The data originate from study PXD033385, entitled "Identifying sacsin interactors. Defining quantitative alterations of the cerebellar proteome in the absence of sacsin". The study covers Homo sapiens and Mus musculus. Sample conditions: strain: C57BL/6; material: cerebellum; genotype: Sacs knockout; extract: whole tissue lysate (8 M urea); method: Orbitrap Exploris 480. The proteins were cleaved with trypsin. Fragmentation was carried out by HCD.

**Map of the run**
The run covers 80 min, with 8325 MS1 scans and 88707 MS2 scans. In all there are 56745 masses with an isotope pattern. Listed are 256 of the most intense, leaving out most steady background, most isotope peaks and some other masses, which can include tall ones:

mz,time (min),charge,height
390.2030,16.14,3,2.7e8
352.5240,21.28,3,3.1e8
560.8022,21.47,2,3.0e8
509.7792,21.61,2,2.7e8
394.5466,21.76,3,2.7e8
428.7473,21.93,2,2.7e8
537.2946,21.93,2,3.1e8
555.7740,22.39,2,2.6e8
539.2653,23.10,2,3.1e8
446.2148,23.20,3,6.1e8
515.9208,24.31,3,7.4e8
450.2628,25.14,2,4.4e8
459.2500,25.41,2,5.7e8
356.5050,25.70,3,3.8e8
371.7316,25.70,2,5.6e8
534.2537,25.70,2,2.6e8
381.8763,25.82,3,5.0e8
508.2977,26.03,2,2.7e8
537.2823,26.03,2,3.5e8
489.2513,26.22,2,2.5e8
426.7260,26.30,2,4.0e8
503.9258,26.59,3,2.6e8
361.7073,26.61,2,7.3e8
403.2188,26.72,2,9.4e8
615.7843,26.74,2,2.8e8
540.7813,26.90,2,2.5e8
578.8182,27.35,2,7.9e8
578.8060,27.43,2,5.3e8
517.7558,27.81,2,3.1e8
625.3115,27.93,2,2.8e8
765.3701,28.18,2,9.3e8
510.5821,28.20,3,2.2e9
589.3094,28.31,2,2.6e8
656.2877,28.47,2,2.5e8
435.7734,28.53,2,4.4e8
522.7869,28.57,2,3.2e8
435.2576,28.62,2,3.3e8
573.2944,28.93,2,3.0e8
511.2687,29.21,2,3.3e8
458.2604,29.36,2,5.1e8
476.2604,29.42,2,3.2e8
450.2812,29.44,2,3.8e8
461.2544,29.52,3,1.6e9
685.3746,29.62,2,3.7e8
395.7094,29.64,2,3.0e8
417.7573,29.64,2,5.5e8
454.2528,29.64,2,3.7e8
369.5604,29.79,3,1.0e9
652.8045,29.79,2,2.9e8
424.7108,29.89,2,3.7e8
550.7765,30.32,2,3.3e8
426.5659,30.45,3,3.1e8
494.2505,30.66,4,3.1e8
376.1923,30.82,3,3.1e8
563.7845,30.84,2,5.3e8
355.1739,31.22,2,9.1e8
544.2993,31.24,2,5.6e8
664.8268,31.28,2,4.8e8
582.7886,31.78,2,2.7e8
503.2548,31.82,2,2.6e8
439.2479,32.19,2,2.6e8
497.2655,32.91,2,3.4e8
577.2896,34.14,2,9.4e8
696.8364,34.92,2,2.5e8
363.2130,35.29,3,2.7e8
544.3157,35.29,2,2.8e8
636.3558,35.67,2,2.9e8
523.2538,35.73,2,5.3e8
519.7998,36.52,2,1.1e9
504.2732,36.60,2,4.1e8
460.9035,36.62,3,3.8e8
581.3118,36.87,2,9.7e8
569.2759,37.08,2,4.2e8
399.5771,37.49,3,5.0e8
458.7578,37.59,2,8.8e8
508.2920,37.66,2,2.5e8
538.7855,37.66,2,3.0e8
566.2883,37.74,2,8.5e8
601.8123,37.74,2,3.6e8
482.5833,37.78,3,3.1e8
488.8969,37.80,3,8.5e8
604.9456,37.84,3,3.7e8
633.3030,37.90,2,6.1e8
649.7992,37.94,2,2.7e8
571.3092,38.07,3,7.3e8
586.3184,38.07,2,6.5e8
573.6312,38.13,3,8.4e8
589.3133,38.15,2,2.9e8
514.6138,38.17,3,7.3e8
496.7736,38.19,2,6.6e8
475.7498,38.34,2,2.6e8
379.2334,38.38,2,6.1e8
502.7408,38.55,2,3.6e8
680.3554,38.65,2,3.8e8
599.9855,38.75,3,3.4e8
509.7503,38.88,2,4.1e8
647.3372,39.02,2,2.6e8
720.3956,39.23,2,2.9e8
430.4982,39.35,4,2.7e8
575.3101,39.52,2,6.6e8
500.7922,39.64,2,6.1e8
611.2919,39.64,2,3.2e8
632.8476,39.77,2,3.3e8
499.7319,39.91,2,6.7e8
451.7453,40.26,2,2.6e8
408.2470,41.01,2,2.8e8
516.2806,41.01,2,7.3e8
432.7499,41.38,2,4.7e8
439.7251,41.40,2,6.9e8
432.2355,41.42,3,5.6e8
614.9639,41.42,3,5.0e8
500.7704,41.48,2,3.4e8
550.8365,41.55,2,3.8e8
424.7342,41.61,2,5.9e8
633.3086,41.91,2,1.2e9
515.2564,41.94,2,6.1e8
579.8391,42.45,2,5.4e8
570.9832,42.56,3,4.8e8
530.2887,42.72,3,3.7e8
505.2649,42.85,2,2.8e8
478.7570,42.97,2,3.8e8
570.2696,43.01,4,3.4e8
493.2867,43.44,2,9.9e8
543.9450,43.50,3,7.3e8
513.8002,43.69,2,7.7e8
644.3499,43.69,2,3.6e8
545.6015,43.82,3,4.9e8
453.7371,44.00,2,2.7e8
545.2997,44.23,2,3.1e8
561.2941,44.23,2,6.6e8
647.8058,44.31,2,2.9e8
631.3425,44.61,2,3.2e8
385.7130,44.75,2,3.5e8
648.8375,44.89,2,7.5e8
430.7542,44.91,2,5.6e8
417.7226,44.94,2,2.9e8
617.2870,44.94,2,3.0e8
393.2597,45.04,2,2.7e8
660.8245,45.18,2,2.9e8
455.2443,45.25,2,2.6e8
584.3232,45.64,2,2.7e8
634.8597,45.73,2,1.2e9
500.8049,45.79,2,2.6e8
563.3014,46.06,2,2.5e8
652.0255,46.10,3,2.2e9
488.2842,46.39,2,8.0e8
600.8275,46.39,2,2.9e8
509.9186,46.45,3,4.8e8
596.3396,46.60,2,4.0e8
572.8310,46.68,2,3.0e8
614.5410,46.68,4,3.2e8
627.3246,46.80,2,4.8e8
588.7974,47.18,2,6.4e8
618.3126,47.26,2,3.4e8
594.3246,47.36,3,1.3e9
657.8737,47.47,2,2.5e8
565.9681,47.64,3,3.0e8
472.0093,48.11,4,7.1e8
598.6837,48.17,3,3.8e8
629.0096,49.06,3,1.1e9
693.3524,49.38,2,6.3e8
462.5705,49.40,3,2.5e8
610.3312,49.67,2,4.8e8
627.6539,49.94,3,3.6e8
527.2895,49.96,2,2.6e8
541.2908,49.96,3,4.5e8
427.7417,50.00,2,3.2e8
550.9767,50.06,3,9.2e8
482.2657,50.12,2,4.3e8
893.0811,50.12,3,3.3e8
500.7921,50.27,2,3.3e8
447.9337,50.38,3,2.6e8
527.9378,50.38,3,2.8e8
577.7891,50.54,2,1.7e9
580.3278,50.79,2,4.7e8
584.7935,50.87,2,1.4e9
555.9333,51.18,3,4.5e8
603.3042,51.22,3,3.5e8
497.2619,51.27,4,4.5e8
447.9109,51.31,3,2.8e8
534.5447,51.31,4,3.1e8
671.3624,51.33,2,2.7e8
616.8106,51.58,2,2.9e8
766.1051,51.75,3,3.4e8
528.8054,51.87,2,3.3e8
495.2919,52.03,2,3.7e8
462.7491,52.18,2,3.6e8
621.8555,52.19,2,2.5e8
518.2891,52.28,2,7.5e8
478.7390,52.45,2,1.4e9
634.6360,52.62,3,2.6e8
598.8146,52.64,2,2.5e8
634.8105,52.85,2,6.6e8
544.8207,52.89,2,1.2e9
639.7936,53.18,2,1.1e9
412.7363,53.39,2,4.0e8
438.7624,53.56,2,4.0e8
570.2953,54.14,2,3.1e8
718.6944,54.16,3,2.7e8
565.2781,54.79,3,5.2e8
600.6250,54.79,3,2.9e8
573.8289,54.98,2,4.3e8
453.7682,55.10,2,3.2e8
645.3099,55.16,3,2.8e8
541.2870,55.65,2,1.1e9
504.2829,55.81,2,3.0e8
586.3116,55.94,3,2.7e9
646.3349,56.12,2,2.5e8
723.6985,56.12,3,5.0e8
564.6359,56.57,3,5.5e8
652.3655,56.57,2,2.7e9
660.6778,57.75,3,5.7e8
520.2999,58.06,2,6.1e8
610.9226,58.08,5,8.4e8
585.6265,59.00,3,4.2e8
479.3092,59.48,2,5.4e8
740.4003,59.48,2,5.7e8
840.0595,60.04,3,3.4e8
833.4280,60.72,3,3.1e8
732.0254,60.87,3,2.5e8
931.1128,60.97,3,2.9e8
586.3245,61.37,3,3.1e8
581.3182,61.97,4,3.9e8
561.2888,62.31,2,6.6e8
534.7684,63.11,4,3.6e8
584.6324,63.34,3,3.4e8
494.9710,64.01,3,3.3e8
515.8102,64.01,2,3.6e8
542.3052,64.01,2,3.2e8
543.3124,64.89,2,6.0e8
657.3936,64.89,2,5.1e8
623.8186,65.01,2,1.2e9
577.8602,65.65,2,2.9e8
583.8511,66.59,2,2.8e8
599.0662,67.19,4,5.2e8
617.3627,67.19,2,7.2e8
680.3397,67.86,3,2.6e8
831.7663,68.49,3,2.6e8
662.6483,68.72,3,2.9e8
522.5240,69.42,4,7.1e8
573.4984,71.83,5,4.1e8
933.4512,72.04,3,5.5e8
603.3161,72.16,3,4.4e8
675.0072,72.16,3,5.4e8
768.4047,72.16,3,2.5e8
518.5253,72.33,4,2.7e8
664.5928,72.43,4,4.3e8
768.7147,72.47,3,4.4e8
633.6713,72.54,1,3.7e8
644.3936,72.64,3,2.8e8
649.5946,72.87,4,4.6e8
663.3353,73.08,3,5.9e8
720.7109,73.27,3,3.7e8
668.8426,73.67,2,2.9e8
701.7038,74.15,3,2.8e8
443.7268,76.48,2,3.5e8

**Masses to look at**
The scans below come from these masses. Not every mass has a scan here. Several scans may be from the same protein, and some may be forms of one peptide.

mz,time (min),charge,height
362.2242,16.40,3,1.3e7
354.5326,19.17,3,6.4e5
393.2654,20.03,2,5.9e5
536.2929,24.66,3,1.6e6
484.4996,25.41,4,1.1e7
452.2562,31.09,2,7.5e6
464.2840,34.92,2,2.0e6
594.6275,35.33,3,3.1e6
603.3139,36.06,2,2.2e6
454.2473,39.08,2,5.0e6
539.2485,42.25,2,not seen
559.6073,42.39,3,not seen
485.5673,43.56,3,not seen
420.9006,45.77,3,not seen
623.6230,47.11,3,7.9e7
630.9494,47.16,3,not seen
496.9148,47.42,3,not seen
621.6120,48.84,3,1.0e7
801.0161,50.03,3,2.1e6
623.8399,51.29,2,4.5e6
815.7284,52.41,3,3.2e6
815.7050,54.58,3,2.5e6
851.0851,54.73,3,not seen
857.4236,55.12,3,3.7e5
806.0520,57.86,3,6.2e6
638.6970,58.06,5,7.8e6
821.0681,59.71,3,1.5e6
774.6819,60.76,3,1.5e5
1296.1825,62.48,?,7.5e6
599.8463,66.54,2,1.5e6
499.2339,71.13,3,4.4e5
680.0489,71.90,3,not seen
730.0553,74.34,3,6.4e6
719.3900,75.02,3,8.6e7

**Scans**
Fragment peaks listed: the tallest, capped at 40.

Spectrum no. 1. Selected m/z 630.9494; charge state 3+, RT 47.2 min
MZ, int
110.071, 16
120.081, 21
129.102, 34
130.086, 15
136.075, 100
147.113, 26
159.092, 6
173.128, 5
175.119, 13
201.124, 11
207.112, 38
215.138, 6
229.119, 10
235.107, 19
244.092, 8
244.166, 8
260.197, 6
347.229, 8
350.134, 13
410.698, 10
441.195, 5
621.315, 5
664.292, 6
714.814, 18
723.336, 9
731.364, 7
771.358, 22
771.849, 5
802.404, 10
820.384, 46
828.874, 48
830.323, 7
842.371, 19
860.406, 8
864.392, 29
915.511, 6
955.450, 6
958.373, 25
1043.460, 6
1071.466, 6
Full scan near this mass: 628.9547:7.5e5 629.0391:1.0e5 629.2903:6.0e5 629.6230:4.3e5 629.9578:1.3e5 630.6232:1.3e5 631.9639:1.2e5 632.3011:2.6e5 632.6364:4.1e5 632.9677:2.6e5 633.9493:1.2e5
Fragment annotation:
m/z 129.102: y1-H2O
m/z 130.086: y1-NH3
m/z 136.075: imm. Y
m/z 147.113: y1
m/z 173.128: int. SL-CO
m/z 201.124: int. SL
m/z 207.112: a2
m/z 215.138: int. LT
m/z 229.119: int. DL
m/z 235.107: b2
m/z 244.092: int. DQ
m/z 260.197: y2
m/z 347.229: y3
m/z 350.134: b3
m/z 410.698: y7++
m/z 664.292: y11++
m/z 714.814: y12++
m/z 723.336: y6
m/z 771.358: y13++
m/z 820.384: y7
m/z 828.874: y14++
m/z 830.323: b7
m/z 864.392: y15++
m/z 958.373: b8
m/z 1043.460: a9
m/z 1071.466: b9
Candidate: YADLTEDQLPSC[+57.0215]ESLK plus a sodium ion in place of a proton (+21.982 Da), site not determined
Confidence in the match: probable, 90%
Also possible: none
Source protein: Phosphoglycerate mutase 1 (Pgam1, Q9DBJ1)

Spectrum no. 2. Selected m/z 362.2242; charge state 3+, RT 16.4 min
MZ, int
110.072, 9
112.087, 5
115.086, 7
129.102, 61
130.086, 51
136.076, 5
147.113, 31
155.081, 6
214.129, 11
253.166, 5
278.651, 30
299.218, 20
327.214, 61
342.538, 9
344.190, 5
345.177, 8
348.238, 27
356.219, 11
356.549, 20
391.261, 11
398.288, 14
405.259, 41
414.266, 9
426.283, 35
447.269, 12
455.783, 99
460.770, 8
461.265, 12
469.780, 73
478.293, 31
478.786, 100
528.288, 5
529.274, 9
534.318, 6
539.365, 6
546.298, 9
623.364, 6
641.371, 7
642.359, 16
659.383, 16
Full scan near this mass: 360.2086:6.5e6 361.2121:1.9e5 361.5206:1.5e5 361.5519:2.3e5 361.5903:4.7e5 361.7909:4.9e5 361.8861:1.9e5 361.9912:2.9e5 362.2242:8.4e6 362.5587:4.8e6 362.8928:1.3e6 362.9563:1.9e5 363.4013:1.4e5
Fragment annotation:
m/z 112.087: imm. R-NH3
m/z 129.102: y1-H2O
m/z 130.086: y1-NH3
m/z 147.113: y1
m/z 214.129: b2
m/z 299.218: a3
m/z 327.214: b3
m/z 348.238: b6++
m/z 356.219: parent-H2O+++
m/z 356.549: parent-NH3+++
m/z 398.288: a4
m/z 405.259: b7++
m/z 426.283: b4
m/z 460.770: b8-H2O++
m/z 461.265: b8-NH3++
m/z 469.780: b8++
m/z 528.288: y4-H2O
m/z 529.274: y4-NH3
m/z 539.365: b5
m/z 546.298: y4
m/z 641.371: y5-H2O
m/z 642.359: y5-NH3
m/z 659.383: y5
Candidate: RGLVLRNEK
Confidence in the match: confident, 99%
Also possible: none
Source protein: ATP-dependent 6-phosphofructokinase, muscle type (Pfkm, P47857) (or a close relative)

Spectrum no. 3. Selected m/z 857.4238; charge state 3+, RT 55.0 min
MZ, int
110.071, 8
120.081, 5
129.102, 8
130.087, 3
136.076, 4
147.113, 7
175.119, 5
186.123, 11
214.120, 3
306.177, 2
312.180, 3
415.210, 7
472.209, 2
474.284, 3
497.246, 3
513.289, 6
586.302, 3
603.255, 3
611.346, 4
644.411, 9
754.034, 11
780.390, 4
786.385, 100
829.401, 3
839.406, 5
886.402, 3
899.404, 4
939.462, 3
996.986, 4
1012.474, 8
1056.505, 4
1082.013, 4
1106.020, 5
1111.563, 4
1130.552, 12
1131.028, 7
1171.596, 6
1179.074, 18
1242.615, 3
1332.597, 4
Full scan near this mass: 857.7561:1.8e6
Fragment annotation:
m/z 120.081: imm. F
m/z 129.102: y1-H2O
m/z 130.087: y1-NH3
m/z 136.076: imm. Y
m/z 147.113: y1
m/z 186.123: a2
m/z 214.120: b2
m/z 513.289: y10++
m/z 754.034: y21+++
m/z 786.385: y22+++
m/z 886.402: b16-NH3++
m/z 939.462: y17++
m/z 996.986: y18++
m/z 1082.013: y20++
m/z 1130.552: y21++
m/z 1179.074: y22++
Candidate: NVPPGLDEYNPFSDSRTPPPGSVK
Confidence in the match: probable, 90%
Also possible: none
Source protein: Secretory carrier-associated membrane protein 1 (Scamp1, Q8K021)

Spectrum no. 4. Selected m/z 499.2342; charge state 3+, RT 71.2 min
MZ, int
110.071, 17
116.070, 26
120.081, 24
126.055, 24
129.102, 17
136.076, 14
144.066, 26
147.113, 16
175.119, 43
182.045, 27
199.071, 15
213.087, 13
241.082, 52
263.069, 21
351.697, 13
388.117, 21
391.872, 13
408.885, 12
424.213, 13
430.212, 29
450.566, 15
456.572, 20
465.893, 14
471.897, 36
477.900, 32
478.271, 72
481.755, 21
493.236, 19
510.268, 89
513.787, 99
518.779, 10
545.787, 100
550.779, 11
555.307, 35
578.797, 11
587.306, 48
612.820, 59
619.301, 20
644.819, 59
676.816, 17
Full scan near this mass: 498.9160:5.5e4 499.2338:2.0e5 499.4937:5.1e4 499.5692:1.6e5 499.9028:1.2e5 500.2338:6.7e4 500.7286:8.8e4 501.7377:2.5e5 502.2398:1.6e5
Fragment annotation:
m/z 116.070: a1
m/z 144.066: b1
m/z 175.119: y1
m/z 241.082: b2-H2O
m/z 351.697: y5++
m/z 388.117: b3-H2O
m/z 477.900: parent-CH4SO+++
m/z 478.271: y8-CH4SO++
m/z 481.755: y7++
m/z 493.236: parent-H2O+++
m/z 510.268: y8++
m/z 513.787: y9-CH4SO++
m/z 545.787: y9++
m/z 587.306: y10-CH4SO++
m/z 619.301: y10++
m/z 644.819: y11-CH4SO++
m/z 676.816: y11++
Candidate: [+42.0106]-TDM[+15.9949]AGLM[+15.9949]ERLER
Confidence in the match: confident, 99%
Also possible: none
Source protein: Adenylyl cyclase-associated protein 2 (Cap2, Q9CYT6)

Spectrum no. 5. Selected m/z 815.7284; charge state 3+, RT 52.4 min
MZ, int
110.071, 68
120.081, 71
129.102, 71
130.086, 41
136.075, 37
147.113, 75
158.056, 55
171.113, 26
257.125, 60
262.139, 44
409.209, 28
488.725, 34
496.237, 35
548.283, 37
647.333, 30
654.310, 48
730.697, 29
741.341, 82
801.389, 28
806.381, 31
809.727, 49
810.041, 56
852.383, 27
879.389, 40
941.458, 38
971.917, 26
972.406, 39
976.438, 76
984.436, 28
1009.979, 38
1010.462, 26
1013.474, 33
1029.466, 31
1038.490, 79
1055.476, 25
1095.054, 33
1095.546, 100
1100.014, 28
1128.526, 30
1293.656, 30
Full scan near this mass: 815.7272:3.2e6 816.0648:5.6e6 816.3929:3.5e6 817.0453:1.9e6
Fragment annotation:
m/z 110.071: imm. H
m/z 120.081: imm. F
m/z 129.102: y1-H2O
m/z 130.086: y1-NH3
m/z 147.113: y1
m/z 158.056: b1
m/z 171.113: int. LG
m/z 257.125: b2
m/z 548.283: y9++
m/z 647.333: y11++
m/z 809.727: parent-H2O+++
m/z 941.458: y17++
m/z 1009.979: y18++
m/z 1038.490: y19++
m/z 1055.476: b19-NH3++
m/z 1293.656: y11
Candidate: [+43.0058]-NVLGHMQQGGSPTPFDRNFATK
Confidence in the match: possible, 40%
Also possible: none of these (possible, 60%)
Source protein: ATP-dependent 6-phosphofructokinase, muscle type (Pfkm, P47857), if the peptide is right

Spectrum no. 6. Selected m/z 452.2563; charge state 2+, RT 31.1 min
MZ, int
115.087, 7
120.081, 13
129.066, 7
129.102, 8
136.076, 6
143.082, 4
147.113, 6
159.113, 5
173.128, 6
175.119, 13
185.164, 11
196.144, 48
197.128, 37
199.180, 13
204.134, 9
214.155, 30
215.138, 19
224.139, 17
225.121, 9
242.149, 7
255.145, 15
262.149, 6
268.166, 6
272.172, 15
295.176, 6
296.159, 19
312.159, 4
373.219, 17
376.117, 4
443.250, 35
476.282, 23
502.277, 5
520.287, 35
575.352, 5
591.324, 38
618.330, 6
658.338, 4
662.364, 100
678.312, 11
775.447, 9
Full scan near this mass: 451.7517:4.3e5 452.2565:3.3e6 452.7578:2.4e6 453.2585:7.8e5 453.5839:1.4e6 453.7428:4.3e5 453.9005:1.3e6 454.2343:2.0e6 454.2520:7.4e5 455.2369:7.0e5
Fragment annotation:
m/z 115.087: int. AA-CO
m/z 120.081: imm. F
m/z 143.082: int. AA
m/z 175.119: y1
m/z 214.155: a2
m/z 224.139: b2-H2O
m/z 225.121: b2-NH3
m/z 242.149: b2
m/z 255.145: y2-NH3
m/z 272.172: y2
m/z 295.176: b3-H2O
m/z 296.159: b3-NH3
m/z 373.219: y3
m/z 443.250: parent-H2O++
m/z 502.277: y4-H2O
m/z 520.287: y4
m/z 591.324: y5
m/z 662.364: y6
m/z 775.447: y7
Candidate: QLAAFTPR
Confidence in the match: confident, 99%
Also possible: none
Source protein: Transmembrane protein 201 (Tmem201, A2A8U2)

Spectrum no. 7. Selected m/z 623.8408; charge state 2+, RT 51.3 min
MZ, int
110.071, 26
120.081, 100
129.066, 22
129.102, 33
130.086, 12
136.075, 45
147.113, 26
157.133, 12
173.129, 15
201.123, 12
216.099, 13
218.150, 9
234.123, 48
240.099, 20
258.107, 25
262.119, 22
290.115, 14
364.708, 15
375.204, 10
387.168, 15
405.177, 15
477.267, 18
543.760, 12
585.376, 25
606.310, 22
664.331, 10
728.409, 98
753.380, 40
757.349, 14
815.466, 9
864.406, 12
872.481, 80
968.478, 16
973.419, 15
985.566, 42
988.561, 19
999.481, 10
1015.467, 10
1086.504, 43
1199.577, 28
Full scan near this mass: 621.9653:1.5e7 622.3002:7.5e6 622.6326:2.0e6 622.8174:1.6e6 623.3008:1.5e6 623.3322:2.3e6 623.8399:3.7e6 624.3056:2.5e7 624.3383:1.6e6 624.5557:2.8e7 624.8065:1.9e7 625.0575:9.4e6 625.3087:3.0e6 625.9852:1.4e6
Fragment annotation:
m/z 120.081: imm. F
m/z 234.123: a2
m/z 262.119: b2
m/z 375.204: b3
m/z 585.376: y5
m/z 815.466: y7
m/z 872.481: y8
m/z 985.566: y9
Candidate: NFLGTEPIISR
Confidence in the match: probable, 90%
Also possible: none
Source protein: Semaphorin-4F (Sema4f, Q9Z123)
Probable second peptide in the scan: LSELDDRADALQAGASQFETSAAK (4+, m/z 624.31): y1 147.113, b2 201.123, y2 218.150, y5 477.267, y6 606.310, y7 753.380, b9 1015.467, b10 1086.504

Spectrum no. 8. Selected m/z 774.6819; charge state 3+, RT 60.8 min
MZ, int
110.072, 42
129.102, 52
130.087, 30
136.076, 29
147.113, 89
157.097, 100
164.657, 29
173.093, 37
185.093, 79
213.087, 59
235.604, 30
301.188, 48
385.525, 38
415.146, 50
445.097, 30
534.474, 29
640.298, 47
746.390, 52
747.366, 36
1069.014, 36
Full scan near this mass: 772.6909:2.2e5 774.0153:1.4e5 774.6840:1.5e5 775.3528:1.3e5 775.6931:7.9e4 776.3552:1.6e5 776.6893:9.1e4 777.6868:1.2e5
Fragment annotation: none
Candidate: none found

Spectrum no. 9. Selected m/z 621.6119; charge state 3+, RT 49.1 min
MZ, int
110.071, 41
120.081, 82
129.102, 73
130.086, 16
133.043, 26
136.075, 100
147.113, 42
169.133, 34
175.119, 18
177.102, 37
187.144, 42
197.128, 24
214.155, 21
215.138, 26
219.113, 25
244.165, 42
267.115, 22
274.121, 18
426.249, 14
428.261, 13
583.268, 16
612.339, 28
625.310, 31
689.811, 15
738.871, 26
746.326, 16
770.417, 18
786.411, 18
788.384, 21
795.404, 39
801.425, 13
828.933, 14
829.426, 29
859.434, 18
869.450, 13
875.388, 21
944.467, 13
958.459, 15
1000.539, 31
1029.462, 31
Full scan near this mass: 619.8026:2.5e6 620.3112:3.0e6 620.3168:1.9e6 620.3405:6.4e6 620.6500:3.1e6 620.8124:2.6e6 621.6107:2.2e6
Fragment annotation:
m/z 110.071: imm. H
m/z 129.102: y1-H2O
m/z 130.086: y1-NH3
m/z 136.075: imm. Y
m/z 147.113: y1
m/z 583.268: b5
m/z 625.310: y5
m/z 746.326: b6
m/z 788.384: y6
m/z 859.434: y7
m/z 875.388: b7
Candidate: HVQSMYEEAYSDYLK
Confidence in the match: confident, 99%
Also possible: none
Source protein: Tetraspanin-2 (Tspan2, Q922J6)

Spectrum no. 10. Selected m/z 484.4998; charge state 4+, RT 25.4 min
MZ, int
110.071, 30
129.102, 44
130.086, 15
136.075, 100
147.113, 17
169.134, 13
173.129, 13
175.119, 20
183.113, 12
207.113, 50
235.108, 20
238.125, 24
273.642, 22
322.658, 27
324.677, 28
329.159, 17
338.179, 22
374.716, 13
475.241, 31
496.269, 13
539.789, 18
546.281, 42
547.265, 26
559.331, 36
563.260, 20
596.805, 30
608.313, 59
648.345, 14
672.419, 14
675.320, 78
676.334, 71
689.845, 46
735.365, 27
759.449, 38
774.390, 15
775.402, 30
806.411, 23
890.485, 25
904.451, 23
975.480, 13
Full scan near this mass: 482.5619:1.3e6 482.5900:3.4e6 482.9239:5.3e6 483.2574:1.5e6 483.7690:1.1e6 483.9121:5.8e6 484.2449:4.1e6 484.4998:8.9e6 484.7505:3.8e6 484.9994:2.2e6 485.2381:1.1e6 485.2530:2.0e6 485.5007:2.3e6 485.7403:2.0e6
Fragment annotation:
m/z 129.102: y1-H2O
m/z 130.086: y1-NH3
m/z 147.113: y1
m/z 322.658: b6++
m/z 496.269: y9++
m/z 539.789: y10++
m/z 547.265: b5
m/z 559.331: y5
m/z 596.805: y11++
m/z 672.419: y6
m/z 759.449: y7
m/z 890.485: y8
Candidate: MKGETPVNSTMSIGQARK
Confidence in the match: confident, 99%
Also possible: none
Source protein: Guanine nucleotide-binding protein G(I)/G(S)/G(O) subunit gamma-3 (Gng3, P63216)
Probable second peptide in the scan: AYGRDIVEAHYR (3+, m/z 483.91): y1 175.119, b2 235.108, y3 475.241, y4 546.281, b5 563.260, y5 675.320, y6 774.390, b8 904.451

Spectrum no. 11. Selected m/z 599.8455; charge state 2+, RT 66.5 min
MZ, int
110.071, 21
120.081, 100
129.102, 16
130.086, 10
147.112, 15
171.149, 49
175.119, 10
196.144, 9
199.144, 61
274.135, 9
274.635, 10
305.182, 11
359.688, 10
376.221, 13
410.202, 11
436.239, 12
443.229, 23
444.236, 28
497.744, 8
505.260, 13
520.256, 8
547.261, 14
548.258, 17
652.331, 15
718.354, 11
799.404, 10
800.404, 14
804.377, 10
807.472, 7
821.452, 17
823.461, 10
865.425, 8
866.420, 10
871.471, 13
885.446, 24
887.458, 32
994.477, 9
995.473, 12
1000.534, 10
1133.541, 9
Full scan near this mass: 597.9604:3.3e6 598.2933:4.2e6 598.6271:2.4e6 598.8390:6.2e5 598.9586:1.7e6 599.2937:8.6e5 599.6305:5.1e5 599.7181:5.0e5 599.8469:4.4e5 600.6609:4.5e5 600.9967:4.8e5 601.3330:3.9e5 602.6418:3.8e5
Fragment annotation:
m/z 171.149: a2
m/z 175.119: y1
m/z 199.144: b2
m/z 444.236: y7++
m/z 887.458: y7
Candidate: VVLPM[+31.9898]ELPIR
Confidence in the match: possible, 40%
Also possible: none of these (possible, 60%)
Source protein: Cytochrome c oxidase subunit 2 (Mtco2, P00405), if the peptide is right

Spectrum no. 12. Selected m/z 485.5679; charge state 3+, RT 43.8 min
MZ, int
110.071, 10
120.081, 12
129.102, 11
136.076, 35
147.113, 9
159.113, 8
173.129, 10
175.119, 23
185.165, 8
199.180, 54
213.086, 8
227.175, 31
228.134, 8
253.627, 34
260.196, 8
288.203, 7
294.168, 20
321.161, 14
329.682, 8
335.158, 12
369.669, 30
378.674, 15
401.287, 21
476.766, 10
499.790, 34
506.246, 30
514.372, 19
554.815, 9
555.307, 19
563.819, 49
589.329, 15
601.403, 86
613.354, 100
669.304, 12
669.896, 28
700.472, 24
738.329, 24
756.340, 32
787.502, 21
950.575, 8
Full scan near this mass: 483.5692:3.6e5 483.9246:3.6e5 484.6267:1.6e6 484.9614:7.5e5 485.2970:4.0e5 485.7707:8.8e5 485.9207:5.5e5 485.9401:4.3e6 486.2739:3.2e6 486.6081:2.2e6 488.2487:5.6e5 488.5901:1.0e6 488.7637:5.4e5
Fragment annotation: none
Candidate: unknown
Some peaks fit a peptide that may have been co-isolated: RHPDYSVSLLLR (3+, m/z 485.94): y1 175.119, y2 288.203, b2 294.168, y3 401.287, b4 506.246, y4 514.372, y5 601.403, y6 700.472, b6 756.340, y7 787.502

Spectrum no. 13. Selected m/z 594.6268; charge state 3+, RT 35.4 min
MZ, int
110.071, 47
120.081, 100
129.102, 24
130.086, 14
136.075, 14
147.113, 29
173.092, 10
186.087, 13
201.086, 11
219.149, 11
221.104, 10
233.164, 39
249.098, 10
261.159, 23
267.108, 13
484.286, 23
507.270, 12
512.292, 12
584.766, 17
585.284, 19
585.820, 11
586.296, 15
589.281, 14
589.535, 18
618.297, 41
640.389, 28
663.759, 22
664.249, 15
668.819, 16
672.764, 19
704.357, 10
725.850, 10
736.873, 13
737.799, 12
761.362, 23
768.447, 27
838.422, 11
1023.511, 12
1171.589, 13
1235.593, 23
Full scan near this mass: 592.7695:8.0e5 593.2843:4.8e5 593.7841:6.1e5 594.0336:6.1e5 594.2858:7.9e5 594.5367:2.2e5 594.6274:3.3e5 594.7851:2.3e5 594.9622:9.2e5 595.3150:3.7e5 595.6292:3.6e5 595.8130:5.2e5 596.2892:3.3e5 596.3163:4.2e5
Fragment annotation:
m/z 120.081: imm. F
m/z 129.102: y1-H2O
m/z 130.086: y1-NH3
m/z 147.113: y1
m/z 186.087: int. AN
m/z 233.164: a2
m/z 261.159: b2
m/z 507.270: y4
m/z 586.296: y11-CH4SO++
m/z 618.297: y11++
m/z 668.819: y12++
m/z 725.850: y13++
m/z 761.362: y14++
m/z 1023.511: y9
m/z 1171.589: y11-CH4SO
m/z 1235.593: y11
Candidate: IFANTPDSGC[+57.0215]VLGM[+15.9949]RK
Confidence in the match: probable, 90%
Also possible: none
Source protein: ATP-dependent 6-phosphofructokinase, muscle type (Pfkm, P47857)

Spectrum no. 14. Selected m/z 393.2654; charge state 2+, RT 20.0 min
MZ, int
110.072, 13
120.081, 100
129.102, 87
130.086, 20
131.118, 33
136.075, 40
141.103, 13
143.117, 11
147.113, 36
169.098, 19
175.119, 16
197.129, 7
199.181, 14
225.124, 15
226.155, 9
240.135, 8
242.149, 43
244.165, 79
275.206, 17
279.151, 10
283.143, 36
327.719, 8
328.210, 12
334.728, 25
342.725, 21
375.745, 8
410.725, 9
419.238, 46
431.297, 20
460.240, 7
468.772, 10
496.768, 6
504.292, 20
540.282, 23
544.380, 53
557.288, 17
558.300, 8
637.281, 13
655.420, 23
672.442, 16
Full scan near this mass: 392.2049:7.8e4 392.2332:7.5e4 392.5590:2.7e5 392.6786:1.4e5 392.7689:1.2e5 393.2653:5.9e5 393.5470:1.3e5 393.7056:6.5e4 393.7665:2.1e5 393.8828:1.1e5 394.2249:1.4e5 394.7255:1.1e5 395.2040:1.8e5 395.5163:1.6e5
Fragment annotation:
m/z 129.102: y1-H2O
m/z 130.086: y1-NH3
m/z 147.113: y1
m/z 225.124: b2-NH3
m/z 242.149: b2
m/z 275.206: y2
m/z 328.210: y6-NH3++
m/z 431.297: y4
m/z 544.380: y5
m/z 672.442: y6
Candidate: LQIGVKK
Confidence in the match: possible, 50%
Also possible: IQIGVKK (possible, 50%)
These differ only by I and L, which have the same mass.
Source protein: Peptidyl-prolyl cis-trans isomerase FKBP2 (Fkbp2, P45878) (or a close relative)

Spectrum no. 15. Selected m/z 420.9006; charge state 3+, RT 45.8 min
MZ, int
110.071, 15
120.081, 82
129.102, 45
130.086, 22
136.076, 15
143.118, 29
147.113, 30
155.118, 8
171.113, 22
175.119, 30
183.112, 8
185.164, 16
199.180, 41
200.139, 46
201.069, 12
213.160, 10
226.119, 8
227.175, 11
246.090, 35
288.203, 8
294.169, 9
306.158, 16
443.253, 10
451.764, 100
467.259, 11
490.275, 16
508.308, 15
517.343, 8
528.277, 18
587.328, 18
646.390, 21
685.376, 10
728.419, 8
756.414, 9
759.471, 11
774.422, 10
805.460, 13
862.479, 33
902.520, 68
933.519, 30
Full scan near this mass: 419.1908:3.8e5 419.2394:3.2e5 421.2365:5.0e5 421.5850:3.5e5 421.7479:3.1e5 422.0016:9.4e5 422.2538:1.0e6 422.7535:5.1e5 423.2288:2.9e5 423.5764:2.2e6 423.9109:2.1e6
Fragment annotation:
m/z 120.081: imm. F
m/z 129.102: y1-H2O
m/z 130.086: y1-NH3
m/z 143.118: int. IG-CO
m/z 147.113: y1
m/z 171.113: int. IG
m/z 200.139: y2-H2O
m/z 246.090: b2
m/z 443.253: y8-NH3++
m/z 451.764: y8++
m/z 508.308: y9++
m/z 685.376: int. PFRIGN
m/z 805.460: y7
m/z 902.520: y8
Candidate: MNIPFRIGNAK
Confidence in the match: probable, 90%
Also possible: none
Source protein: Phosphoserine aminotransferase (Psat1, Q99K85)

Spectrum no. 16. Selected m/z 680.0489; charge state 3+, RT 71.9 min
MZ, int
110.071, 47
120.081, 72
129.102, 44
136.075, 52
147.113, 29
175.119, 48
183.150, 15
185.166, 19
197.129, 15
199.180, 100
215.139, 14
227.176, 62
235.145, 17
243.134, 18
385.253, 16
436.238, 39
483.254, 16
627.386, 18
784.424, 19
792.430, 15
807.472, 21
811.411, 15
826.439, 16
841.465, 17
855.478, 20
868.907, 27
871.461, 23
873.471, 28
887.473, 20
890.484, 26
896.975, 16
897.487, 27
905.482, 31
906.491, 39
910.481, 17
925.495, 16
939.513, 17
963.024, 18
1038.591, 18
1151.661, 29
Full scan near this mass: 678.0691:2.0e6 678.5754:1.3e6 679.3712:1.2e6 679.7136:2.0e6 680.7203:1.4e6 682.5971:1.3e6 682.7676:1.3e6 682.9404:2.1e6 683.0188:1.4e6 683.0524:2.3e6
Fragment annotation:
m/z 175.119: y1
m/z 199.180: a2
m/z 227.176: b2
m/z 385.253: y3
m/z 627.386: y5
m/z 792.430: y13++
m/z 887.473: y7
m/z 897.487: y15-H2O++
m/z 906.491: y15++
m/z 939.513: b8
m/z 963.024: y16++
m/z 1038.591: b9
m/z 1151.661: b10
Candidate: LLEVDNRVVLPM[+31.9898]ELPIR
Confidence in the match: probable, 90%
Also possible: none
Source protein: Cytochrome c oxidase subunit 2 (Mtco2, P00405)

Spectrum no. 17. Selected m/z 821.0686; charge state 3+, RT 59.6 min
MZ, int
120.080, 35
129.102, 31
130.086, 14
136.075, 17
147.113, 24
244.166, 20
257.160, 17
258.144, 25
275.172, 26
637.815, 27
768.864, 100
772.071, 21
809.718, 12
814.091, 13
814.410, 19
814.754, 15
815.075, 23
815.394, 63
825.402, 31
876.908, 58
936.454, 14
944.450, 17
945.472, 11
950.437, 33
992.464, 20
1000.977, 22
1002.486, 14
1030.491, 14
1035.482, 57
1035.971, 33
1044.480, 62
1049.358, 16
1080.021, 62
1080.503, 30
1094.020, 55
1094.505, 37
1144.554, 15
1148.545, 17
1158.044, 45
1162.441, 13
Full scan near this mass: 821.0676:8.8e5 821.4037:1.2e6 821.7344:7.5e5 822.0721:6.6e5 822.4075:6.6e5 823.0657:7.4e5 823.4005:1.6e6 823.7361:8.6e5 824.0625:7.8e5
Fragment annotation:
m/z 120.080: imm. F
m/z 129.102: y1-H2O
m/z 130.086: y1-NH3
m/z 136.075: imm. Y
m/z 147.113: y1
m/z 257.160: y2-H2O
m/z 258.144: y2-NH3
m/z 275.172: y2
m/z 637.815: b12++
m/z 768.864: b14++
m/z 815.075: parent-H2O+++
m/z 815.394: parent-NH3+++
m/z 825.402: b15++
m/z 876.908: b16++
m/z 950.437: b17++
m/z 992.464: b18-NH3++
m/z 1000.977: b18++
m/z 1035.482: b19-H2O++
m/z 1035.971: b19-NH3++
m/z 1044.480: b19++
m/z 1094.020: b20++
m/z 1158.044: b21++
Candidate: RGGQALRDAGYEFDICFTSVQK
Confidence in the match: probable, 90%
Also possible: none
Source protein: Phosphoglycerate mutase 1 (Pgam1, Q9DBJ1)

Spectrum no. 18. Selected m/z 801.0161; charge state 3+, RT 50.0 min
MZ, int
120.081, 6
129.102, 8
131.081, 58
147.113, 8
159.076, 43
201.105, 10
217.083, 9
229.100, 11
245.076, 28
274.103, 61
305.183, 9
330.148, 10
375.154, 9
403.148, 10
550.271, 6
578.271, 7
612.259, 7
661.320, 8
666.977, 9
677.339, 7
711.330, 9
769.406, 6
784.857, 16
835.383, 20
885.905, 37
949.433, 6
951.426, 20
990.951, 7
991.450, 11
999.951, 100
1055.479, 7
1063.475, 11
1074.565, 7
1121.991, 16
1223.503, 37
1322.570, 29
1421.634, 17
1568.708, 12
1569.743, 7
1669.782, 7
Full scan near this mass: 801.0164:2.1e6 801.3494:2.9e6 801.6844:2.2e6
Fragment annotation:
m/z 120.081: imm. F
m/z 129.102: y1-H2O
m/z 131.081: a2
m/z 147.113: y1
m/z 159.076: b2
m/z 201.105: int. PM-CO
m/z 217.083: int. DE-CO
m/z 229.100: int. PM
m/z 245.076: int. DE
m/z 274.103: b3
m/z 330.148: int. PMT
m/z 375.154: a4
m/z 403.148: b4
m/z 612.259: y9++
m/z 711.330: y11++
m/z 784.857: y12++
m/z 835.383: y13++
m/z 885.905: y14++
m/z 949.433: y7
m/z 951.426: y15++
m/z 990.951: y16-H2O++
m/z 991.450: y16-NH3++
m/z 999.951: y16++
m/z 1055.479: y17-H2O++
m/z 1063.475: y8
m/z 1121.991: y18++
m/z 1223.503: y9
m/z 1322.570: y10
m/z 1421.634: y11
m/z 1568.708: y12
Candidate: SADEPMTTFVVC[+57.0215]NEC[+57.0215]GNRWK
Confidence in the match: confident, 99%
Also possible: none
Source protein: Transcription elongation factor A protein 1 (Tcea1, P10711)

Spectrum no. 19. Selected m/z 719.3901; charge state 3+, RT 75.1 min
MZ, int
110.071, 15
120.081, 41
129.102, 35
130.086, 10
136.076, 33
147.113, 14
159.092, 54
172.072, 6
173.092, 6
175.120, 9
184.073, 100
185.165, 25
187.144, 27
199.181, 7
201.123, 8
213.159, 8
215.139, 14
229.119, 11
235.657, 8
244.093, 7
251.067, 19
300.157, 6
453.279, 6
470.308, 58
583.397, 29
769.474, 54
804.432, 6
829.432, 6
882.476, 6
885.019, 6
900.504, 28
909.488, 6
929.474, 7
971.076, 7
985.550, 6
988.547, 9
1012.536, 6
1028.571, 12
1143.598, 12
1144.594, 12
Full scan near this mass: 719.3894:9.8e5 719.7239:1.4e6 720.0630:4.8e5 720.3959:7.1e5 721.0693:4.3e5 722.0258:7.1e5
Fragment annotation:
m/z 159.092: imm. W
m/z 175.120: y1
m/z 185.165: int. VL-CO
m/z 187.144: a2
m/z 201.123: int. TV
m/z 213.159: int. VL
m/z 215.139: b2
m/z 229.119: int. LD
m/z 235.657: y4++
m/z 244.093: int. DQ
m/z 300.157: int. LDA
m/z 453.279: y4-NH3
m/z 470.308: y4
m/z 583.397: y5
m/z 769.474: y6
m/z 829.432: b7
m/z 882.476: b8-H2O
m/z 900.504: y7
m/z 1028.571: y8
m/z 1143.598: y9
m/z 1144.594: y9 M+1
Candidate: TLWTVLDAIDQMWLPVVR
Confidence in the match: confident, 99%
Also possible: none
Source protein: Phosphoglycerate mutase 1 (Pgam1, Q9DBJ1) (or a close relative)

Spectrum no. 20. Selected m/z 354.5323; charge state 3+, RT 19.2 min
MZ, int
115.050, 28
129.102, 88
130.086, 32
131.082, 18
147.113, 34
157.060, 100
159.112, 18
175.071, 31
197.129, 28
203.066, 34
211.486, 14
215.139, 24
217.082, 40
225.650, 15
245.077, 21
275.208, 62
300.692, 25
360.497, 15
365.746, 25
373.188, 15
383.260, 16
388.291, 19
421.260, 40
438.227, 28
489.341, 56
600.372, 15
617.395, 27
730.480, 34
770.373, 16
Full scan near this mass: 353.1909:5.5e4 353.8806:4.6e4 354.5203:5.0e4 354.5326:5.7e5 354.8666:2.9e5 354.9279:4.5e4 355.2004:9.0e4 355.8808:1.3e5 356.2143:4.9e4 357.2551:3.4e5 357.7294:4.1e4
Fragment annotation:
m/z 129.102: y1-H2O
m/z 130.086: y1-NH3
m/z 147.113: y1
m/z 175.071: a2
m/z 197.129: int. TI-H2O
m/z 203.066: b2
m/z 215.139: int. TI
m/z 217.082: int. DE-CO
m/z 245.077: int. DE
m/z 275.208: y2
m/z 300.692: y5-NH3++
m/z 365.746: y6++
m/z 388.291: y3
m/z 421.260: y7-H2O++
m/z 489.341: y4
m/z 600.372: y5-NH3
m/z 617.395: y5
m/z 730.480: y6
Candidate: SDELQTIKK
Confidence in the match: confident, 99%
Also possible: none
Source protein: RNA-binding Raly-like protein (Ralyl, Q8BTF8)

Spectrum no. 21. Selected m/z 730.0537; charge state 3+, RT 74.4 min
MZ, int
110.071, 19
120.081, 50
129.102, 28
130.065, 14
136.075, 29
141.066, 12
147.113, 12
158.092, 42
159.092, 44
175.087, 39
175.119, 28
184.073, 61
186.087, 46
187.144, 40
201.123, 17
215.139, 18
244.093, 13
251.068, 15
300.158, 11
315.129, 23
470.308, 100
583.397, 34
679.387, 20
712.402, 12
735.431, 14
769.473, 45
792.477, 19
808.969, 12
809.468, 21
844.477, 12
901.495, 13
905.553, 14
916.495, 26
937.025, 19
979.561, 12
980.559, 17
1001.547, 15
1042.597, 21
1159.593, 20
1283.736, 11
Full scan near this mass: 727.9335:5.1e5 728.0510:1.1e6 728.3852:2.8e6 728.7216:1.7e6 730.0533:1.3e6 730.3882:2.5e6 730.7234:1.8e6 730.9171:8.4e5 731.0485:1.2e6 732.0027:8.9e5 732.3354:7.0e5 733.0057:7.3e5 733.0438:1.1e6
Fragment annotation:
m/z 158.092: y1-NH3
m/z 159.092: imm. W
m/z 175.119: y1
m/z 187.144: a2
m/z 201.123: int. TV
m/z 215.139: b2
m/z 244.093: int. DQ
m/z 300.158: int. LDA
m/z 470.308: y4
m/z 583.397: y5
m/z 712.402: b6-H2O
m/z 769.473: y6
m/z 1159.593: y9
Candidate: TLW[+15.9949]TVLDAIDQM[+15.9949]WLPVVR
Confidence in the match: unlikely, 35%
Also possible: none of these (likely, 65%)
Source protein: Phosphoglycerate mutase 1 (Pgam1, Q9DBJ1) (or a close relative), if the peptide is right

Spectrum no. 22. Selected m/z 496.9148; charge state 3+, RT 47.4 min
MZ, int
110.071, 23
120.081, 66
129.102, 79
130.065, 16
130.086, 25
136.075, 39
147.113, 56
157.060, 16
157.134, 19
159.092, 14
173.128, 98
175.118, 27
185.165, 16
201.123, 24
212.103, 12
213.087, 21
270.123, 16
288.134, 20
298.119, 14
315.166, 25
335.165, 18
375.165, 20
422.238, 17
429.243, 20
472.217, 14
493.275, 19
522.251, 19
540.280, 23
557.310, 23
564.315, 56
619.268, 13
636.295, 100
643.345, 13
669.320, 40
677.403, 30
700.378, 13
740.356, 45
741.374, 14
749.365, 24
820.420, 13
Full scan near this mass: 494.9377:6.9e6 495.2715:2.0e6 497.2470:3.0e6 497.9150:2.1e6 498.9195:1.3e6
Fragment annotation:
m/z 175.118: y1
m/z 315.166: b3
m/z 335.165: b6++
m/z 522.251: y4
m/z 540.280: b5
m/z 619.268: y5-NH3
m/z 636.295: y5
m/z 669.320: b6
m/z 740.356: b7
m/z 820.420: y7
Candidate: KADPQEAINCLMR
Confidence in the match: confident, 99%
Also possible: none
Source protein: Alpha-soluble NSF attachment protein (Napa, Q9DB05)

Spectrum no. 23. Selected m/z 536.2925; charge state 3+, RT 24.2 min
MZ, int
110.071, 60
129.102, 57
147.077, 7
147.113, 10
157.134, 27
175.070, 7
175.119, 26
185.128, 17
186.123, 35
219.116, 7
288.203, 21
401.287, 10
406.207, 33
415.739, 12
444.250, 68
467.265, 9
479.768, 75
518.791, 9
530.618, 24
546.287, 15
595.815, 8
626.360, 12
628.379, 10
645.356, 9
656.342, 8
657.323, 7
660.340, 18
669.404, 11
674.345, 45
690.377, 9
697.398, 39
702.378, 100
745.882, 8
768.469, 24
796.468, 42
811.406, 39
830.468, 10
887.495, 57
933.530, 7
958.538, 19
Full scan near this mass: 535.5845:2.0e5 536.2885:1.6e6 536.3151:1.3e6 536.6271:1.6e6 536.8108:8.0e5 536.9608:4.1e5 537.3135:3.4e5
Fragment annotation:
m/z 110.071: imm. H
m/z 175.119: y1
m/z 288.203: y2
m/z 406.207: y6++
m/z 467.265: b8++
m/z 530.618: parent-NH3+++
m/z 546.287: y4
m/z 595.815: b10++
m/z 626.360: b5
m/z 657.323: y5-NH3
m/z 660.340: b11++
m/z 669.404: a6
m/z 674.345: y5
m/z 697.398: b6
m/z 745.882: y12-NH3++
m/z 768.469: a7
m/z 796.468: b7
m/z 811.406: y6
m/z 933.530: b8
Candidate: VRELQAVHQEELR
Confidence in the match: confident, 99%
Also possible: none
Source protein: Myosin phosphatase Rho-interacting protein (Mprip, Q5SWZ5)

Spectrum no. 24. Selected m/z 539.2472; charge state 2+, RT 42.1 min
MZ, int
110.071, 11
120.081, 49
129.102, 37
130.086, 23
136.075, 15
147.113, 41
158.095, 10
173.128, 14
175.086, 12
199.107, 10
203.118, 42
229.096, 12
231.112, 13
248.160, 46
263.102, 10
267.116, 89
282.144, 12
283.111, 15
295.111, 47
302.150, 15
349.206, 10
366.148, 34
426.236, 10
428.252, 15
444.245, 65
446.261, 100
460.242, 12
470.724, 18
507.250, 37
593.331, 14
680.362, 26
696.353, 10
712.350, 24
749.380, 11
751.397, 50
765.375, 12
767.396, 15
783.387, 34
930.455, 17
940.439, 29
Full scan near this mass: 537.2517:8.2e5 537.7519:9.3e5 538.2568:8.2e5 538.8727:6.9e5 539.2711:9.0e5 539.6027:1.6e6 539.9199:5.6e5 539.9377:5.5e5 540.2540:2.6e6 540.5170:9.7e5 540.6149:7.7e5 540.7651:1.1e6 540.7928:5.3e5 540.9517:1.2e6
Fragment annotation:
m/z 120.081: imm. F
m/z 158.095: y1-NH3
m/z 267.116: a2
m/z 295.111: b2
m/z 302.150: b3-CH4SO
m/z 366.148: b3
m/z 507.250: parent-CH4SO++
m/z 712.350: y6
m/z 765.375: y7-H2O
m/z 783.387: y7
m/z 930.455: y8
Candidate: M[+15.9949]FAEFFGGR
Confidence in the match: probable, 85%
Also possible: none of these (unlikely, 15%)
Source protein: DnaJ homolog subfamily B member 1 (Dnajb1, Q9QYJ3)

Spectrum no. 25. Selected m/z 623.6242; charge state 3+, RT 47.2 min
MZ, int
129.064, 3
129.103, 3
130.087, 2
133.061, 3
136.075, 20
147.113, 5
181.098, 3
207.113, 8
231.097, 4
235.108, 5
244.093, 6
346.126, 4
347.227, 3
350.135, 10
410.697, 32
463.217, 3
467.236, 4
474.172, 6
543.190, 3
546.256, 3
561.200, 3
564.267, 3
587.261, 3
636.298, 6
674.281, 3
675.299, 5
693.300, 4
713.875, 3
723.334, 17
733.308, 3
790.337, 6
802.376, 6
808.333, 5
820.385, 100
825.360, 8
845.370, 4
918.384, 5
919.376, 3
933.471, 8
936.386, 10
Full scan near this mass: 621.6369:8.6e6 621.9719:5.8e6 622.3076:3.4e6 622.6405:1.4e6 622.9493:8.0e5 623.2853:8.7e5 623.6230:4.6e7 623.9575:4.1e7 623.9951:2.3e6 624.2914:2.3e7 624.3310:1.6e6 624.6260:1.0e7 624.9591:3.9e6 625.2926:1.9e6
Compared with scan 1, this peptide measures about 21.98 Da lighter. Shared peaks include scan 1's b2, b3, y1, y3, y6, y7 and y7++. Shifted by that mass: scan 1's b7 to 808.333, b8 to 936.386.
Fragment annotation:
m/z 129.103: y1-H2O
m/z 130.087: y1-NH3
m/z 136.075: imm. Y
m/z 147.113: y1
m/z 207.113: a2
m/z 231.097: int. TE
m/z 235.108: b2
m/z 244.093: int. DQ
m/z 346.126: int. TED
m/z 347.227: y3
m/z 350.135: b3
m/z 410.697: y7++
m/z 463.217: b4
m/z 467.236: y8++
m/z 546.256: b5-H2O
m/z 561.200: int. PSC[+57.0215]ES
m/z 564.267: b5
m/z 636.298: y5
m/z 674.281: int. PSC[+57.0215]ESL
m/z 675.299: b6-H2O
m/z 693.300: b6
m/z 723.334: y6
m/z 790.337: b7-H2O
m/z 802.376: y7-H2O
m/z 808.333: b7
m/z 820.385: y7
m/z 918.384: b8-H2O
m/z 919.376: b8-NH3
m/z 933.471: y8
m/z 936.386: b8
Candidate: YADLTEDQLPSC[+57.0215]ESLK
Confidence in the match: confident, 99%
Also possible: none
Source protein: Phosphoglycerate mutase 1 (Pgam1, Q9DBJ1)

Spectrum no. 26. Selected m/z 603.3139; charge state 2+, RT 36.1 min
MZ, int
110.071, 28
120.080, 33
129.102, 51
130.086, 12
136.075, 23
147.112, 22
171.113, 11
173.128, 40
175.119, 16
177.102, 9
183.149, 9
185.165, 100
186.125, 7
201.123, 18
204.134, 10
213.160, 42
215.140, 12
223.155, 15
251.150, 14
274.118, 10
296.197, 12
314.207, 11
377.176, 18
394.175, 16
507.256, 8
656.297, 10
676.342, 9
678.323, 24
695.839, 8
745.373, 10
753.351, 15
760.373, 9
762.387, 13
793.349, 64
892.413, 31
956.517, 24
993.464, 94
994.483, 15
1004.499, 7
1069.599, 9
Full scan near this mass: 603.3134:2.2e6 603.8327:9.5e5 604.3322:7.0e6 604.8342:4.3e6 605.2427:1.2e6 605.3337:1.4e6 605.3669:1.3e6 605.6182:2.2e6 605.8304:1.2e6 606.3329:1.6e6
Fragment annotation:
m/z 129.102: y1-H2O
m/z 130.086: y1-NH3
m/z 147.112: y1
m/z 173.128: int. TV-CO
m/z 185.165: a2
m/z 186.125: y2-H2O
m/z 201.123: int. TV
m/z 204.134: y2
m/z 213.160: b2
m/z 215.140: int. IT
m/z 296.197: b3-H2O
m/z 314.207: b3
m/z 394.175: y4
m/z 507.256: y5
m/z 678.323: y7
m/z 793.349: y8
m/z 892.413: y9
m/z 993.464: y10
Candidate: VITVDGNICSGK
Confidence in the match: confident, 99%
Also possible: none
Source protein: NADH dehydrogenase [ubiquinone] 1 alpha subcomplex subunit 10, mitochondrial (Ndufa10, Q99LC3)

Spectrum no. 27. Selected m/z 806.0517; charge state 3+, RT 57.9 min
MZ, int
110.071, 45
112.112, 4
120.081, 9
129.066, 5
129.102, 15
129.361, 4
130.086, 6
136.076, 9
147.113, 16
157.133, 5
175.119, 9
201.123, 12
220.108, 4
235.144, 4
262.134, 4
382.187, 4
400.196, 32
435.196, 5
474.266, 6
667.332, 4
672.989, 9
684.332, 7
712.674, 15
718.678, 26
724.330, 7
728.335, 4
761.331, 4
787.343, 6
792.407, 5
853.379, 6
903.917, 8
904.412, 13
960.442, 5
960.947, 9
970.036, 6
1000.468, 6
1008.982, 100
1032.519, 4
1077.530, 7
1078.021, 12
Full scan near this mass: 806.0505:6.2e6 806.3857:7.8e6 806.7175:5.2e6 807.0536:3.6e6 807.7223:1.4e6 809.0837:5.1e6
Fragment annotation:
m/z 110.071: imm. H
m/z 136.076: imm. Y
m/z 175.119: y1
m/z 235.144: a2
m/z 382.187: b3-H2O
m/z 400.196: b3
m/z 474.266: y4
m/z 672.989: y17+++
m/z 718.678: y18+++
m/z 853.379: y14++
m/z 903.917: y15++
m/z 904.412: y15++ M+1
m/z 960.442: y16++
m/z 960.947: y16++ M+1
m/z 1000.468: b17++
m/z 1008.982: y17++
m/z 1077.530: y18++
Candidate: YVHPLTEEAIEEMERDGLER
Confidence in the match: probable, 90%
Also possible: none
Source protein: Ferrochelatase, mitochondrial (Fech, P22315)

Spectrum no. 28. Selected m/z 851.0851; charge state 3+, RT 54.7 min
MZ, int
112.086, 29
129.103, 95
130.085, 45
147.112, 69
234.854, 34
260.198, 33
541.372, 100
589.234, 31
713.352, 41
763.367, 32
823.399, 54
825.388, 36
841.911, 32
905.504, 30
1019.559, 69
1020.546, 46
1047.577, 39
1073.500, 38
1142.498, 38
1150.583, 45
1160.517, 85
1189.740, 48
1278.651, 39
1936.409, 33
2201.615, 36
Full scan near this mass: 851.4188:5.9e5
Fragment annotation:
m/z 112.086: imm. R-NH3
m/z 129.103: y1-H2O
m/z 130.085: y1-NH3
m/z 147.112: y1
m/z 260.198: y2
m/z 541.372: y5
m/z 713.352: b7
m/z 905.504: y8
m/z 1019.559: y9
m/z 1073.500: b11
m/z 1142.498: b12-H2O
m/z 1150.583: y10
m/z 1160.517: b12
m/z 1278.651: y11
Candidate: GRSPSDISSDASLQMNSNYPALLK
Confidence in the match: probable, 90%
Also possible: none
Source protein: Voltage-dependent calcium channel gamma-5 subunit (Cacng5, Q8VHW4)

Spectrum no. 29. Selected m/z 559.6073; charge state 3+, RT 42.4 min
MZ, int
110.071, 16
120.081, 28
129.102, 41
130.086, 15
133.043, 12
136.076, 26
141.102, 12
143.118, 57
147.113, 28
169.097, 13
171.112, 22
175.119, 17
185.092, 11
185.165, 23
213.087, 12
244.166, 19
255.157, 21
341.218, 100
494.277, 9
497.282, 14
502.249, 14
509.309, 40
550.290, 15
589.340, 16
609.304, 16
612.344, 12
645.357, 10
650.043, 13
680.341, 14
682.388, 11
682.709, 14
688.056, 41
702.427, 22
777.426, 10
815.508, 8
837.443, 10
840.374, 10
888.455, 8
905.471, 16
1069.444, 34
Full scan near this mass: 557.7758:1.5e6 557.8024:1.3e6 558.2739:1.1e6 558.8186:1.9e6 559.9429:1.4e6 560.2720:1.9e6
Fragment annotation:
m/z 120.081: imm. F
m/z 129.102: y1-H2O
m/z 130.086: y1-NH3
m/z 133.043: imm. C(cam)
m/z 141.102: int. PA-CO
m/z 147.113: y1
m/z 169.097: int. PA
m/z 171.112: y3++
m/z 244.166: y2
m/z 255.157: y5++
m/z 341.218: y3
m/z 494.277: b4
m/z 509.309: y5
m/z 609.304: b5
m/z 680.341: b6
m/z 837.443: y8
m/z 840.374: b7
m/z 1069.444: b9
Candidate: KFAFDAC[+57.0215]NDVPAPPK
Confidence in the match: confident, 99%
Also possible: none
Source protein: Scaffold attachment factor B1 (Safb, D3YXK2) (or a close relative)

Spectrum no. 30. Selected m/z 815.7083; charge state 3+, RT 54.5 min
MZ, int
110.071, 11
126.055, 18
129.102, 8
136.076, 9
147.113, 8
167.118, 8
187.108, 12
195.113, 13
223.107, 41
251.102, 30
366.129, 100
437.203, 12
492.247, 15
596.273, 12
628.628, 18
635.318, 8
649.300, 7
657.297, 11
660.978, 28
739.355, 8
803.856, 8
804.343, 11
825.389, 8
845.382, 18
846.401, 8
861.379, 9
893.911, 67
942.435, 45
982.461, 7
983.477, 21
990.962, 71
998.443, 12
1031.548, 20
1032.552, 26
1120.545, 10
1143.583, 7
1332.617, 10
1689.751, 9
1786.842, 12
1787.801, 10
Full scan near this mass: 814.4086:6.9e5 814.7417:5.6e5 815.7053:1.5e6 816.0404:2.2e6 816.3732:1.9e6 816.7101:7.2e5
Fragment annotation:
m/z 110.071: imm. H
m/z 129.102: y1-H2O
m/z 136.076: imm. Y
m/z 147.113: y1
m/z 167.118: int. PP-CO
m/z 195.113: int. PP
m/z 223.107: a2
m/z 251.102: b2
m/z 366.129: b3
m/z 492.247: y8++
m/z 649.300: int. PPPPME
m/z 739.355: y6
m/z 845.382: y14++
m/z 893.911: y15++
m/z 942.435: y16++
m/z 982.461: y17-NH3++
m/z 983.477: y8
m/z 990.962: y17++
m/z 1120.545: y9
m/z 1332.617: y11
m/z 1689.751: y14
Candidate: SYDVPPPPMEPDHPFYS[+27.9949]NISK
Confidence in the match: possible, 45%
Also possible: SYDVPPPPMEPDHPFYSNIS[+27.9949]K (possible, 40%); none of these (unlikely, 15%)
Localization is not certain.
Source protein: Phosphoglycerate mutase 1 (Pgam1, Q9DBJ1) (or a close relative)

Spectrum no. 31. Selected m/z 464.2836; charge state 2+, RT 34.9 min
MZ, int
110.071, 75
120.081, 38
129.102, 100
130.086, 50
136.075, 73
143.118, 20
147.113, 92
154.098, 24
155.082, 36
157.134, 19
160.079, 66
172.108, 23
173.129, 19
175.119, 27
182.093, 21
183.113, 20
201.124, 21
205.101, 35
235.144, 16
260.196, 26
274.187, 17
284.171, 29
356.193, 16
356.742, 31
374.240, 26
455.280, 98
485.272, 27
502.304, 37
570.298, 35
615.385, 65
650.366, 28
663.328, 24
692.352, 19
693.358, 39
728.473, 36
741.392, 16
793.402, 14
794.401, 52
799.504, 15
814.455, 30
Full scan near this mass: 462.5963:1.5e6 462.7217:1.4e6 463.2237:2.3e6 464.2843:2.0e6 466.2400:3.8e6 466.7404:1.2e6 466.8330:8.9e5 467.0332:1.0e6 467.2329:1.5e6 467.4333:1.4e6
Fragment annotation:
m/z 129.102: y1-H2O
m/z 130.086: y1-NH3
m/z 147.113: y1
m/z 172.108: a2
m/z 182.093: b2-H2O
m/z 260.196: y2
m/z 356.193: int. LQN
m/z 374.240: y3
m/z 455.280: parent-H2O++
m/z 485.272: y4-NH3
m/z 502.304: y4
m/z 615.385: y5
m/z 650.366: b6-H2O
m/z 728.473: y6
m/z 799.504: y7
Candidate: QALLQNLK
Confidence in the match: confident, 99%
Also possible: none
Source protein: Myosin phosphatase Rho-interacting protein (Mprip, Q5SWZ5)

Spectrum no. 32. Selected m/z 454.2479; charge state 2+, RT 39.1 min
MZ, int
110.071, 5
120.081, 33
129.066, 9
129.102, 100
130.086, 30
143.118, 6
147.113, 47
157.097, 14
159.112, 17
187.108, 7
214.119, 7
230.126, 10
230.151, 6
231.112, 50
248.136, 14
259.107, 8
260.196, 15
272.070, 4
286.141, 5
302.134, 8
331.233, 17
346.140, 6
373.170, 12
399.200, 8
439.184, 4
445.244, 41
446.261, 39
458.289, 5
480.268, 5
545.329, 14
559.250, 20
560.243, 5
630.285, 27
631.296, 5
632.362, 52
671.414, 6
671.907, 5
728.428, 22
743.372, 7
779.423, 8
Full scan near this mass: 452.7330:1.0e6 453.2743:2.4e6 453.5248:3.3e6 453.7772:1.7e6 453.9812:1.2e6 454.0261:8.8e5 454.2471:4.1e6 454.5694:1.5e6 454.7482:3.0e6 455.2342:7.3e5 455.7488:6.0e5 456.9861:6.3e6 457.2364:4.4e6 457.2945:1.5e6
Fragment annotation:
m/z 120.081: imm. F
m/z 129.102: y1-H2O
m/z 130.086: y1-NH3
m/z 147.113: y1
m/z 159.112: int. SV-CO
m/z 187.108: int. SV
m/z 248.136: a2
m/z 259.107: b2-NH3
m/z 260.196: y2
m/z 286.141: int. VDA
m/z 302.134: int. SVD
m/z 331.233: y3
m/z 346.140: b3-NH3
m/z 373.170: int. SVDA
m/z 445.244: parent-H2O++
m/z 446.261: y4
m/z 545.329: y5
m/z 559.250: b5-H2O
m/z 630.285: b6-H2O
m/z 632.362: y6
m/z 743.372: b7-H2O
m/z 779.423: y7
Candidate: QFSVDALK
Confidence in the match: confident, 99%
Also possible: none
Source protein: Interferon-induced protein with tetratricopeptide repeats 3 (Ifit3, Q64345)

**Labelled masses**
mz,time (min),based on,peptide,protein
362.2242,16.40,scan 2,RGLVLRNEK,Pfkm (or a close relative)
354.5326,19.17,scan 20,SDELQTIKK,Ralyl
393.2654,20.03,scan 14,LQIGVKK (I or L uncertain),Fkbp2 (or a close relative)
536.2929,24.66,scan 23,VRELQAVHQEELR,Mprip
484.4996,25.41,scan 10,MKGETPVNSTMSIGQARK,Gng3
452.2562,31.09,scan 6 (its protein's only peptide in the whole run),QLAAFTPR,Tmem201 (rests on one peptide)
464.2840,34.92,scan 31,QALLQNLK,Mprip
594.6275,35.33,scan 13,IFANTPDSGC[+57.0215]VLGM[+15.9949]RK,Pfkm
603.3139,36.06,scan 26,VITVDGNICSGK,Ndufa10
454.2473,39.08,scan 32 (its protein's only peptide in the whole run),QFSVDALK,Ifit3 (rests on one peptide)
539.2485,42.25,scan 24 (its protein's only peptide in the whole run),M[+15.9949]FAEFFGGR,Dnajb1 (rests on one peptide)
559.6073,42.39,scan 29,KFAFDAC[+57.0215]NDVPAPPK,Safb (or a close relative)
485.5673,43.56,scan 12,no label,-
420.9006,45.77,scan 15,MNIPFRIGNAK,Psat1
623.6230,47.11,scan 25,YADLTEDQLPSC[+57.0215]ESLK,Pgam1
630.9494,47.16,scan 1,"YADLTEDQLPSC[+57.0215]ESLK and a sodium ion in place of a proton (+21.982 Da), position not fixed by the fragments",Pgam1
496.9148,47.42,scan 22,KADPQEAINCLMR,Napa
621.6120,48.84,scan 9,HVQSMYEEAYSDYLK,Tspan2
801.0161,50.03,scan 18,SADEPMTTFVVC[+57.0215]NEC[+57.0215]GNRWK,Tcea1
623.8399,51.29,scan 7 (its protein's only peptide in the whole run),NFLGTEPIISR,Sema4f (rests on one peptide)
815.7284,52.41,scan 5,[+43.0058]-NVLGHMQQGGSPTPFDRNFATK (only a guess),"Pfkm, if the peptide is right"
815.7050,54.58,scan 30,SYDVPPPPMEPDHPFYS[+27.9949]NISK (site uncertain),Pgam1 (or a close relative)
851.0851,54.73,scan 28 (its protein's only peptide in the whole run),GRSPSDISSDASLQMNSNYPALLK,Cacng5 (rests on one peptide)
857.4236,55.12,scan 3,NVPPGLDEYNPFSDSRTPPPGSVK,Scamp1
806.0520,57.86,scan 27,YVHPLTEEAIEEMERDGLER,Fech
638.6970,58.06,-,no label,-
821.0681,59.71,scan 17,RGGQALRDAGYEFDICFTSVQK,Pgam1
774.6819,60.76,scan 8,no label,-
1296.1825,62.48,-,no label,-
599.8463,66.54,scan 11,VVLPM[+31.9898]ELPIR (only a guess),"Mtco2, if the peptide is right"
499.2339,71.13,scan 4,[+42.0106]-TDM[+15.9949]AGLM[+15.9949]ERLER,Cap2
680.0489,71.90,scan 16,LLEVDNRVVLPM[+31.9898]ELPIR,Mtco2
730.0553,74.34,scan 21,TLW[+15.9949]TVLDAIDQM[+15.9949]WLPVVR (only a guess),"Pgam1 (or a close relative), if the peptide is right"
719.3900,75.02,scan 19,TLWTVLDAIDQMWLPVVR,Pgam1 (or a close relative)

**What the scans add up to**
- Scans 1, 17, 19, 25 and 30: 4 peptides of Phosphoglycerate mutase 1 (Pgam1, Q9DBJ1). These scans cover residues 40-61, 66-83, 118-138 and 142-157 of its 254 residues. 2 of the peptides could also come from a close relative. Scan 21 may belong here too.
- Scans 2 and 13: 2 peptides of ATP-dependent 6-phosphofructokinase, muscle type (Pfkm, P47857). These scans cover residues 622-630 and 700-715 of its 780 residues. 1 of the peptides could also come from a close relative. Scan 5 may belong here too.
- Scans 23 and 31: 2 peptides of Myosin phosphatase Rho-interacting protein (Mprip, Q5SWZ5). These scans cover residues 879-886 and 1849-1861 of its 2269 residues.